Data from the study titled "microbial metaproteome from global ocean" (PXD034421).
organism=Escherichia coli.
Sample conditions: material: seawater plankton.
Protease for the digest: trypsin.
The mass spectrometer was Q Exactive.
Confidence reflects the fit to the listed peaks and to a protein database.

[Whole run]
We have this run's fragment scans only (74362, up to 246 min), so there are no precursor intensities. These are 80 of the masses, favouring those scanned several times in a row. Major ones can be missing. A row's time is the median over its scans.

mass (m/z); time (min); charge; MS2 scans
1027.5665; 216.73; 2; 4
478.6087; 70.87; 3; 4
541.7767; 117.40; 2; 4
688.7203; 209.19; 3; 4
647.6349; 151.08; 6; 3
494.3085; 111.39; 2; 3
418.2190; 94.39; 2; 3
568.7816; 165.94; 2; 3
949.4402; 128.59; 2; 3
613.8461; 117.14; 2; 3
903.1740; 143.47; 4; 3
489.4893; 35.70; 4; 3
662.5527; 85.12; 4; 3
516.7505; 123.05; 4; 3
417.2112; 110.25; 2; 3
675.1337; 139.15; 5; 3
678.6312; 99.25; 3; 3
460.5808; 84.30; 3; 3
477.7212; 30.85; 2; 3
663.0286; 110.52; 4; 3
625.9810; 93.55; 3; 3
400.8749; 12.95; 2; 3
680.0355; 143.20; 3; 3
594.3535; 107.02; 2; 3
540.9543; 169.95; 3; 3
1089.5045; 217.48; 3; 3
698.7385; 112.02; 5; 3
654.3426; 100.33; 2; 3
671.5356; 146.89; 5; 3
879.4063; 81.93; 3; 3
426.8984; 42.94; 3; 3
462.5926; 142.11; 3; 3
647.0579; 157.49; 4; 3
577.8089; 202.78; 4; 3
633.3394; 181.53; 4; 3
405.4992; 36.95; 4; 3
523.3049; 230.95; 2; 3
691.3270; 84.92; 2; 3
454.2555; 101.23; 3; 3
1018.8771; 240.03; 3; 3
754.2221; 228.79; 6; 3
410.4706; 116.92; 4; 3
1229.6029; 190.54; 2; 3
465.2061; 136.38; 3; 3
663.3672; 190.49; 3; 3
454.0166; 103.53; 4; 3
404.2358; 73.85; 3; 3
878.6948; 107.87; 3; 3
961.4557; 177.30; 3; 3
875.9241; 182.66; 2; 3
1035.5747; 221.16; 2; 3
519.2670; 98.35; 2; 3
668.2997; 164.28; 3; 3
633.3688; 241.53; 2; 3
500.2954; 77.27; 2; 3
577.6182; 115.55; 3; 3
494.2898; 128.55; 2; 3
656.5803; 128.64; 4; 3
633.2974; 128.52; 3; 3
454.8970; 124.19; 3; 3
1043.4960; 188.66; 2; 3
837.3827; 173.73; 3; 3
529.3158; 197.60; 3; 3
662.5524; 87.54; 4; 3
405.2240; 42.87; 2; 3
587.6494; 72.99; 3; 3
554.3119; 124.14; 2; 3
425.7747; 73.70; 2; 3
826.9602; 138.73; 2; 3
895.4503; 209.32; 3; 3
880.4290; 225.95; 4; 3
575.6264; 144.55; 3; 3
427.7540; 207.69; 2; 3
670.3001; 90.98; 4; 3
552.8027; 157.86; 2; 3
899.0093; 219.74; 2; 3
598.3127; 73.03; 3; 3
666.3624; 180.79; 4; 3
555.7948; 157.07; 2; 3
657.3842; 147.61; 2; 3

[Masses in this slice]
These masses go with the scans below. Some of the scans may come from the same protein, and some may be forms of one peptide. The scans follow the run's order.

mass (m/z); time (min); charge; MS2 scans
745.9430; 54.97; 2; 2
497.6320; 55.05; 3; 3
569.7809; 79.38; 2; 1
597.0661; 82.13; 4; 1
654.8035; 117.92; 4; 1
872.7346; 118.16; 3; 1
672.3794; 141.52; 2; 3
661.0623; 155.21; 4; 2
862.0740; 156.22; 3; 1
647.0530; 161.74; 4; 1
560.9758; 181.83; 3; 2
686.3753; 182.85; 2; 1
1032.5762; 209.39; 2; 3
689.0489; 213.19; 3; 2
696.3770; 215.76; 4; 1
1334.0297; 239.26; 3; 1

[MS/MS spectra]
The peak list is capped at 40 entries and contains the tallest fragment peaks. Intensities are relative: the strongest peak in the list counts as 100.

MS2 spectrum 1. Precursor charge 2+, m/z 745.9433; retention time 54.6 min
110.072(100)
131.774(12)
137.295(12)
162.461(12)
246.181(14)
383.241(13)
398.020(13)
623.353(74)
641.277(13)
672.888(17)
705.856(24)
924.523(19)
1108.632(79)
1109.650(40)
Putative IDs:
  VIQRLQGEIAHVK - high, 90%
Labelled peaks: {"imm. H": 110.072, "b10": 1108.632, "b11++": 623.353, "b8": 924.523, "b12++": 672.888, "y2": 246.181, "y3": 383.241}

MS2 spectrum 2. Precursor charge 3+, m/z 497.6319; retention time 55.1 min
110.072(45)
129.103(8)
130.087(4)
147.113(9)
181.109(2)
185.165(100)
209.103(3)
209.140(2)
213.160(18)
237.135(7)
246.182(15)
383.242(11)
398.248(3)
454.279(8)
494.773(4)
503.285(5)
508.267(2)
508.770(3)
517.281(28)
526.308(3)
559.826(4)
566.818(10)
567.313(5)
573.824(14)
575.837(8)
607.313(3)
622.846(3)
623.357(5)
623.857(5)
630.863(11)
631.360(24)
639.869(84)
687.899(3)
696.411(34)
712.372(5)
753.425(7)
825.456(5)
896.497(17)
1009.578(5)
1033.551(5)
Same neutral mass as scan 1, in a different charge state and at about the same time. Shared peaks include that scan's b11++, y2 and y3.
Putative IDs:
  VIQRLQGEIAHVK - very high, 99%
Labelled peaks: {"a2": 185.165, "y11++": 639.869, "imm. H": 110.072, "y6": 696.411, "y11-NH3++": 631.360, "b2": 213.160, "y2": 246.182, "y11-H2O++": 630.863, "y3": 383.242, "y1": 147.113, "y1-H2O": 129.103, "y10++": 575.837, "y4": 454.279, "y7": 753.425, "HV internal": 237.135, "b11++ M+1": 623.857, "b11++": 623.357, "y1-NH3": 130.087, "QRLQ internal": 526.308, "AH internal": 209.103, "b7++": 398.248, "y12-NH3++": 687.899, "HV-CO internal": 209.140, "AH-CO internal": 181.109}

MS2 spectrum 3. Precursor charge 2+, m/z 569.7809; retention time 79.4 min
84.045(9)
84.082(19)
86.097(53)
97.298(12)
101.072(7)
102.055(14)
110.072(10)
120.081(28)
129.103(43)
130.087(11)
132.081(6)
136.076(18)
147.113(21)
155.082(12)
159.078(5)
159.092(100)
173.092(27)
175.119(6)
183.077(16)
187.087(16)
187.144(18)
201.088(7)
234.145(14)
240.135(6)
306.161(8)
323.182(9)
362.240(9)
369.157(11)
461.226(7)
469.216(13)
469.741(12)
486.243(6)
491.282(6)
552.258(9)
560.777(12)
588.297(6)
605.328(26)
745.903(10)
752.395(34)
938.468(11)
Putative IDs:
  EAWFNEKSK - very high, 99%
Labelled peaks: {"imm. W": 159.092, "y1-H2O": 129.103, "y6": 752.395, "imm. F": 120.081, "a2": 173.092, "y5": 605.328, "y1": 147.113, "imm. K-NH3": 84.082, "b2-H2O": 183.077, "y2": 234.145, "a1": 102.055, "parent-H2O++": 560.777, "y7++": 469.741, "y7": 938.468, "b3-H2O": 369.157, "y1-NH3": 130.087, "y3": 362.240, "imm. E-H2O": 84.045, "b2": 201.088, "y7-NH3++": 461.226, "y4": 491.282, "y5-NH3": 588.297}

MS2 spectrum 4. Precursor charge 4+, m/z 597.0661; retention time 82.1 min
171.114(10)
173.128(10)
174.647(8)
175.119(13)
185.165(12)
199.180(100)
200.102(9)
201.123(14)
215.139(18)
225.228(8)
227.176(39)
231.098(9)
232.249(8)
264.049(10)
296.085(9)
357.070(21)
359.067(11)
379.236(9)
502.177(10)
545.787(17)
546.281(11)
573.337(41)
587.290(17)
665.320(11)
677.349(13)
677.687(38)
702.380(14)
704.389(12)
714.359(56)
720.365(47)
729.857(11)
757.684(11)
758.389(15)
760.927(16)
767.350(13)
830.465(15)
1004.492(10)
Putative IDs:
  LLEGEDAHLTQYK[Carbamidomethyl]KEPVTTR - very low, 35%
Labelled peaks: {"a2": 199.180, "y18+++": 720.365, "y5": 573.337, "b2": 227.176, "LT internal": 215.139, "y12++": 760.927, "VT internal": 201.123, "y6": 702.380, "y17+++": 677.349, "y1": 175.119, "y11++": 704.389, "VT-CO internal": 173.128}

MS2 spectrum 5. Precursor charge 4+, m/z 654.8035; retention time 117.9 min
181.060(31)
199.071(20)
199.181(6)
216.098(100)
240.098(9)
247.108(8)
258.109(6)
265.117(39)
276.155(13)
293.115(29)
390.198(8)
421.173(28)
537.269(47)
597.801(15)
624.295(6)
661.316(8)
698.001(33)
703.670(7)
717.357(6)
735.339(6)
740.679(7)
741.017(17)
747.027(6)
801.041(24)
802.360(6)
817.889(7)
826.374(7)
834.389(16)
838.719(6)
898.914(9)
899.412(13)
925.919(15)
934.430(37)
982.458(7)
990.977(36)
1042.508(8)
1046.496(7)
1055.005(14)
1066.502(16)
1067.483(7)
Putative IDs:
  SQYEQLAEQNRKDAEAW[Dioxidation]FNEK - high, 85%
Labelled peaks: {"b2": 216.098, "y4": 537.269, "YE-CO internal": 265.117, "y15++": 934.430, "y16++": 990.977, "YE internal": 293.115, "QYE internal": 421.173, "y19+++": 801.041, "b2-NH3": 199.071, "y13++": 834.389, "y15-NH3++": 925.919, "y17++": 1055.005, "y2": 276.155, "y14++ M+1": 899.412, "y14++": 898.914, "EQ-H2O internal": 240.098, "y3": 390.198, "y17+++": 703.670, "y6": 826.374, "y17-NH3++": 1046.496, "y16-NH3++": 982.458, "EQ internal": 258.109}

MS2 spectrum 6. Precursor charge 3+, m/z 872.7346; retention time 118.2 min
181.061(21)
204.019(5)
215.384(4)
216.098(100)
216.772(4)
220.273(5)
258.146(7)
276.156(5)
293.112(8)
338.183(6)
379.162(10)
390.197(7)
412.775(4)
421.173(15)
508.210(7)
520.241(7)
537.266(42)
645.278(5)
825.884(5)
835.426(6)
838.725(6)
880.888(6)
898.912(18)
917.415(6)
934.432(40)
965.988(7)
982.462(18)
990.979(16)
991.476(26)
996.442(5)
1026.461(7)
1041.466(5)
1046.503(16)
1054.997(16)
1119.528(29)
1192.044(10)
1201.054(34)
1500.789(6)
The same neutral mass as scan 5, at another charge and at about the same time. Recurring here: scan 5's b2, y2, y3, y4, y14++, y15++, y16++ and y17++.
Putative IDs:
  SQYEQLAEQNRKDAEAW[Dioxidation]FNEK - moderate, 80%
Labelled peaks: {"b2": 216.098, "y4": 537.266, "y15++": 934.432, "y19++": 1201.054, "y18++": 1119.528, "y16++ M+1": 991.476, "y16-NH3++": 982.462, "y14++": 898.912, "y17-NH3++": 1046.503, "y16++": 990.979, "y17++": 1054.997, "QYE internal": 421.173, "b3": 379.162, "y19-H2O++": 1192.044, "YE internal": 293.112, "y2-H2O": 258.146, "y4-NH3": 520.241, "y3": 390.197, "y8": 1026.461, "b4": 508.210, "y13-NH3++": 825.884, "y2": 276.156}

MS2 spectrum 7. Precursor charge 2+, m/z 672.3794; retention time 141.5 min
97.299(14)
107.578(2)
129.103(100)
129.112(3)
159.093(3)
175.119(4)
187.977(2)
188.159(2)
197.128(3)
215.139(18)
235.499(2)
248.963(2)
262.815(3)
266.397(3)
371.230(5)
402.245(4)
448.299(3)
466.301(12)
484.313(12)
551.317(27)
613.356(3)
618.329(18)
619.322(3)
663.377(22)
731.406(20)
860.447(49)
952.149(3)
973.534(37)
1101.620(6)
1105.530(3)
Putative IDs:
  EIKIEISELNR - very high, 99%
Labelled peaks: {"y7": 860.447, "y8": 973.534, "y9++": 551.317, "parent-H2O++": 663.377, "y6": 731.406, "a2": 215.139, "b4-H2O": 466.301, "b4": 484.313, "y9": 1101.620, "b3": 371.230, "y1": 175.119, "y3": 402.245, "b5": 613.356, "imm. R": 129.112}

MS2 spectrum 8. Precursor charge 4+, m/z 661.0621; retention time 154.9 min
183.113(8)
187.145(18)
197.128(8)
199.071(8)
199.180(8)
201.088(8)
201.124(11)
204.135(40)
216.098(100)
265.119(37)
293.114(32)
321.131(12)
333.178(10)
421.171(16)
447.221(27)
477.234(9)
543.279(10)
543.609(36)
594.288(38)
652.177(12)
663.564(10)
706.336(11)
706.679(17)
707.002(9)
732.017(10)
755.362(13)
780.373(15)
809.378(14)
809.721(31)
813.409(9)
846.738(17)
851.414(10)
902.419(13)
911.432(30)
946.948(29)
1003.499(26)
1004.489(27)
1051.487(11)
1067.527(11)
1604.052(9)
Putative IDs:
  SQYEQLAEQNRKDAEAWFNEK[Carbamidomethyl] - low, 45%
  SQYEQLAEQNRKDAEAWFNE[Carbamidomethyl]K - very low, 30%
Labelled peaks for the first candidate: {"b2": 216.098, "y1": 204.135, "y4": 594.288, "YE-CO internal": 265.119, "YE internal": 293.114, "y14++": 911.432, "y15++": 946.948, "y3": 447.221, "y16++": 1003.499, "QYE internal": 421.171, "y5": 780.373, "y19+++": 809.378, "y14-H2O++": 902.419, "y8": 1051.487, "y17++": 1067.527, "y2": 333.178, "y6": 851.414, "b2-NH3": 199.071, "AE internal": 201.088}

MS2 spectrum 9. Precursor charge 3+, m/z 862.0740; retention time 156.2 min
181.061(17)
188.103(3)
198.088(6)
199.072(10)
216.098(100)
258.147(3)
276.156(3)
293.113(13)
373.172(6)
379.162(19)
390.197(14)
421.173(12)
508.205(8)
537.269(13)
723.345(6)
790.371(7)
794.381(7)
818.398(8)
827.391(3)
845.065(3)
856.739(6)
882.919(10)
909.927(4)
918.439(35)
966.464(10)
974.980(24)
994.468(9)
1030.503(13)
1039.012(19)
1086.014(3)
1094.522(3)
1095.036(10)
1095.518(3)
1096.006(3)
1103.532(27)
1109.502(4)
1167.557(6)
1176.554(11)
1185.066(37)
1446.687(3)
Compared with scan 5, this peptide measures about 31.98 Da lighter. The peaks in common include scan 5's b2, y2, y3 and y4. Moved by the same mass, divided by the ion's charge: scan 5's y6 to 794.381, y13++ to 818.398, y14++ to 882.919, y15++ to 918.439, y16++ to 974.980.
Putative IDs:
  SQYEQLAEQNRKDAEAWFNEK - very high, 99%
Labelled peaks: {"b2": 216.098, "y19++": 1185.066, "y15++": 918.439, "y18++": 1103.532, "y16++": 974.980, "b3": 379.162, "y17++": 1039.012, "y3": 390.197, "YE internal": 293.113, "y17-NH3++": 1030.503, "y4": 537.269, "QYE internal": 421.173, "y19-NH3++": 1176.554, "y14++": 882.919, "b2-NH3": 199.072, "y16-NH3++": 966.464, "y8": 994.468, "y13++": 818.398, "b4": 508.205, "y6": 794.381, "y5": 723.345, "y3-NH3": 373.172, "b2-H2O": 198.088, "y15-NH3++": 909.927, "y9": 1109.502, "y2-H2O": 258.147, "a2": 188.103, "y2": 276.156, "y18-H2O++": 1094.522}

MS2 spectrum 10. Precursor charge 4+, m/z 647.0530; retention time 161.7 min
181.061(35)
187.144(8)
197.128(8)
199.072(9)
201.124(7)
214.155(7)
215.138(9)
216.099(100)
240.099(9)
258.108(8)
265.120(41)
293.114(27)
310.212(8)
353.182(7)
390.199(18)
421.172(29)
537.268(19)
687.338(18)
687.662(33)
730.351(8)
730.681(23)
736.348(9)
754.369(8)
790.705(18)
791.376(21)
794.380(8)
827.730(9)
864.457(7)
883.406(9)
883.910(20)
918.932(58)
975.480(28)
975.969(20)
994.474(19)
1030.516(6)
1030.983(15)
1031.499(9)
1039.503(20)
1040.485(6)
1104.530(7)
Compared with scan 9, the neutral mass is about 0.98 Da heavier. Recurring here: that scan's b2, y3, y4, y6 and y8. Moved by the same mass, divided by the ion's charge: that scan's y14++ to 883.406, y15++ to 918.932, y16++ to 975.480, y17++ to 1039.503.
Putative IDs:
  SQYEQLAEQ[Deamidated]NRKDAEAWFNEK - high, 85%
  SQYEQLAEQN[Deamidated]RKDAEAWFNEK - very low, 10%
Labelled peaks for the first candidate: {"b2": 216.099, "y15++": 918.932, "YE-CO internal": 265.120, "QYE internal": 421.172, "y16++": 975.480, "YE internal": 293.114, "y17++": 1039.503, "y8": 994.474, "y4": 537.268, "y3": 390.199, "y19+++": 790.705, "y17-NH3++": 1030.983, "y18+++": 736.348, "b2-NH3": 199.072, "EQ-H2O internal": 240.099, "y14++": 883.406, "y12++": 754.369, "EQ internal": 258.108, "b12-NH3++": 730.351, "y6": 794.380}

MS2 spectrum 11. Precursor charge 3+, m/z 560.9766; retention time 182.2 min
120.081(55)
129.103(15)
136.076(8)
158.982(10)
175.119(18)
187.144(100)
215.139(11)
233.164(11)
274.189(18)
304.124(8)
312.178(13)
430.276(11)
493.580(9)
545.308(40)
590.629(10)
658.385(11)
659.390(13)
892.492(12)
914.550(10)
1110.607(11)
Putative IDs:
  TLNNKFASFIDK[Formyl]VR - high, 90%
Labelled peaks: {"a2": 187.144, "imm. F": 120.081, "y4": 545.308, "y1": 175.119, "y2": 274.189, "y7": 892.492, "y3": 430.276, "y5": 658.385, "y9": 1110.607, "b2": 215.139}

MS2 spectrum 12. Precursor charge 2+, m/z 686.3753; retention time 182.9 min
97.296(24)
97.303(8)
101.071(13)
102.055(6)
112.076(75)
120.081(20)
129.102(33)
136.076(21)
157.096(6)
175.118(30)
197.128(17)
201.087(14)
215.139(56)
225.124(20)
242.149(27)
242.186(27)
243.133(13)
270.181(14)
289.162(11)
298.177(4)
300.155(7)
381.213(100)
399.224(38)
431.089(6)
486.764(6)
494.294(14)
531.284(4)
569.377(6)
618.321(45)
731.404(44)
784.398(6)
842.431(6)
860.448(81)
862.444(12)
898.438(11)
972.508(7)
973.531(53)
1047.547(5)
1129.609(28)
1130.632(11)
Compared with scan 7, the neutral mass is about 27.99 Da heavier. Recurring here: that scan's y1, y6, y7 and y8. Shifted by that mass: that scan's b3 to 399.224.
Putative IDs:
  EIK[Formyl]IEISELNR - high, 90%
Labelled peaks: {"b3-H2O": 381.213, "y7": 860.448, "a2": 215.139, "y8": 973.531, "y5": 618.321, "y6": 731.404, "b3": 399.224, "y1": 175.118, "IK[Formyl]-CO internal": 242.186, "b2-H2O": 225.124, "IK[Formyl] internal": 270.181, "b4-H2O": 494.294, "b2": 243.133, "y2": 289.162, "y7-H2O": 842.431, "a1": 102.055, "y4": 531.284}

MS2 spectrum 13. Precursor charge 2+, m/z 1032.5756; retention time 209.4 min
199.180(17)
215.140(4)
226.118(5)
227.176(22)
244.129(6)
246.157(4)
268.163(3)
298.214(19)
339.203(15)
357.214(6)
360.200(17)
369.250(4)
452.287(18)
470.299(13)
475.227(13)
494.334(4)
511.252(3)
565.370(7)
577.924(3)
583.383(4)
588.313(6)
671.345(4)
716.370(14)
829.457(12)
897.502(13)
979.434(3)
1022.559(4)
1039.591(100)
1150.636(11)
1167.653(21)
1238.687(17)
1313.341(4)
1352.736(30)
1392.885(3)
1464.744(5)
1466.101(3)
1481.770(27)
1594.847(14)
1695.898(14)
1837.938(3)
Putative IDs:
  IIAATIENAQPILQIDNAR - very high, 99%
Labelled peaks: {"y9": 1039.591, "y12": 1352.736, "y13": 1481.770, "b2": 227.176, "y10": 1167.653, "b3": 298.214, "b5-H2O": 452.287, "a2": 199.180, "y11": 1238.687, "y3": 360.200, "QPI internal": 339.203, "y6": 716.370, "y14": 1594.847, "y15": 1695.898, "y4": 475.227, "b5": 470.299, "b9": 897.502, "y7": 829.457, "y10-NH3": 1150.636, "b6-H2O": 565.370, "AAT internal": 244.129, "y5": 588.313, "IAAT internal": 357.214, "y13-NH3": 1464.744, "QP internal": 226.118, "y2": 246.157, "y9-NH3": 1022.559, "b6": 583.383, "b4": 369.250, "TI internal": 215.140}

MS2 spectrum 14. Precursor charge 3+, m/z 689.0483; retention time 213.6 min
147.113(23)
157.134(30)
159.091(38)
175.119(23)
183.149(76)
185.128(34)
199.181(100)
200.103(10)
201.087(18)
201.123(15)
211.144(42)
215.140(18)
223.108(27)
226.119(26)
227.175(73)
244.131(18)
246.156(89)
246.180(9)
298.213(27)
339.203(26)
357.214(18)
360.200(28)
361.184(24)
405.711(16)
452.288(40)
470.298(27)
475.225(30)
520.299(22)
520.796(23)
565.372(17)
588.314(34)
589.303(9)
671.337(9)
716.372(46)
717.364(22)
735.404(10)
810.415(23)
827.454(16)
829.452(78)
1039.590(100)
Putative IDs:
  IIAATIEN[Deamidated]AQPILQIDNAR - very low, 35%
Labelled peaks: {"a2": 199.181, "y9": 1039.590, "y2": 246.156, "y7": 829.452, "PI-CO internal": 183.149, "b2": 227.175, "y6": 716.372, "PI internal": 211.144, "b5-H2O": 452.288, "y5": 588.314, "IA internal": 185.128, "y4": 475.225, "IA-CO internal": 157.134, "y3": 360.200, "b5": 470.298, "b3": 298.213, "QPI internal": 339.203, "QP internal": 226.119, "y1": 175.119, "y9++ M+1": 520.796, "y9++": 520.299, "AAT internal": 244.131, "TI internal": 215.140, "IAAT internal": 357.214, "b6-H2O": 565.372, "b8": 827.454, "AQ internal": 200.103}

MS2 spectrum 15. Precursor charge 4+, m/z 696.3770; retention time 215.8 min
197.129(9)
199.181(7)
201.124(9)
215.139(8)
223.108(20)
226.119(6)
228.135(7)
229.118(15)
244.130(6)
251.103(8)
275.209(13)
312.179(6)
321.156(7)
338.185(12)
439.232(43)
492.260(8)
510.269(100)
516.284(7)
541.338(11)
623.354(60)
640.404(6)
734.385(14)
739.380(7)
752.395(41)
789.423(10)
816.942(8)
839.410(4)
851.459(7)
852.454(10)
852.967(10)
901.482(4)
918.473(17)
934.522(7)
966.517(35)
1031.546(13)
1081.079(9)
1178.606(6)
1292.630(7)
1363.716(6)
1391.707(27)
Putative IDs:
  LLRDYQELM[Oxidation]NVKLALDVEIATYR - very high, 99%
Labelled peaks: {"y4": 510.269, "y5": 623.354, "y3": 439.232, "y6": 752.395, "b16++": 966.517, "b11": 1391.707, "b7": 918.473, "LD internal": 229.118, "y6-H2O": 734.385, "b8": 1031.546, "y2": 338.185, "b6": 789.423, "b14++": 852.454, "LD-CO internal": 201.124, "y4-H2O": 492.260, "b13++": 816.942, "y7": 851.459, "y2-NH3": 321.156, "a2": 199.181, "b8++": 516.284, "b10": 1292.630, "b9": 1178.606, "y5++": 312.179, "a11": 1363.716}

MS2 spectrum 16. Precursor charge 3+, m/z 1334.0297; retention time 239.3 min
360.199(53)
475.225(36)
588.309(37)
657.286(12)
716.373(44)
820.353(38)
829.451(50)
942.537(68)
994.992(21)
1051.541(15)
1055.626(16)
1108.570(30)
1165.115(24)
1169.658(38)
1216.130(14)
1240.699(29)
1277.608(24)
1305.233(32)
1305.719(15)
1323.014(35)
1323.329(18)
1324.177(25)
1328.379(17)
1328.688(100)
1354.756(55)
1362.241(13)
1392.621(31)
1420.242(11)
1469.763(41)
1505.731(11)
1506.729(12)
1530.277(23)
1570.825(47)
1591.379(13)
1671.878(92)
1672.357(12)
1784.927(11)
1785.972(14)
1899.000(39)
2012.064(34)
Putative IDs:
  DYSQYYRTIEELQNKILTATVDNANILLQIDNAR at M+1 - high, 85%
Labelled peaks: {"y29++": 1671.878, "y8": 942.537, "y12": 1354.756, "y3": 360.199, "y7": 829.451, "y6": 716.373, "y13": 1469.763, "y10": 1169.658, "y5": 588.309, "y4": 475.225, "y11": 1240.699, "y9": 1055.626, "b20++": 1216.130}

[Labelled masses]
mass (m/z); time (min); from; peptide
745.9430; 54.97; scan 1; VIQRLQGEIAHVK
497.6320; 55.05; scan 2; VIQRLQGEIAHVK
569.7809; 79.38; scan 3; EAWFNEKSK
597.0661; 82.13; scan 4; LLEGEDAHLTQYK[Carbamidomethyl]KEPVTTR (only a guess)
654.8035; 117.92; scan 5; SQYEQLAEQNRKDAEAW[Dioxidation]FNEK
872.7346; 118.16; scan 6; SQYEQLAEQNRKDAEAW[Dioxidation]FNEK (uncertain)
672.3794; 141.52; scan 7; EIKIEISELNR
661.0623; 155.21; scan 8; SQYEQLAEQNRKDAEAWFNEK[Carbamidomethyl] (only a guess)
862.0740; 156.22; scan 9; SQYEQLAEQNRKDAEAWFNEK
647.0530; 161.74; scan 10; SQYEQLAEQ[Deamidated]NRKDAEAWFNEK (site uncertain)
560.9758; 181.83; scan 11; TLNNKFASFIDK[Formyl]VR
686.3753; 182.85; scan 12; EIK[Formyl]IEISELNR
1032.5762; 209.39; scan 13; IIAATIENAQPILQIDNAR
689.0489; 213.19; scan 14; IIAATIEN[Deamidated]AQPILQIDNAR (only a guess)
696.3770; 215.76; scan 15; LLRDYQELM[Oxidation]NVKLALDVEIATYR
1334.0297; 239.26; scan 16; DYSQYYRTIEELQNKILTATVDNANILLQIDNAR at M+1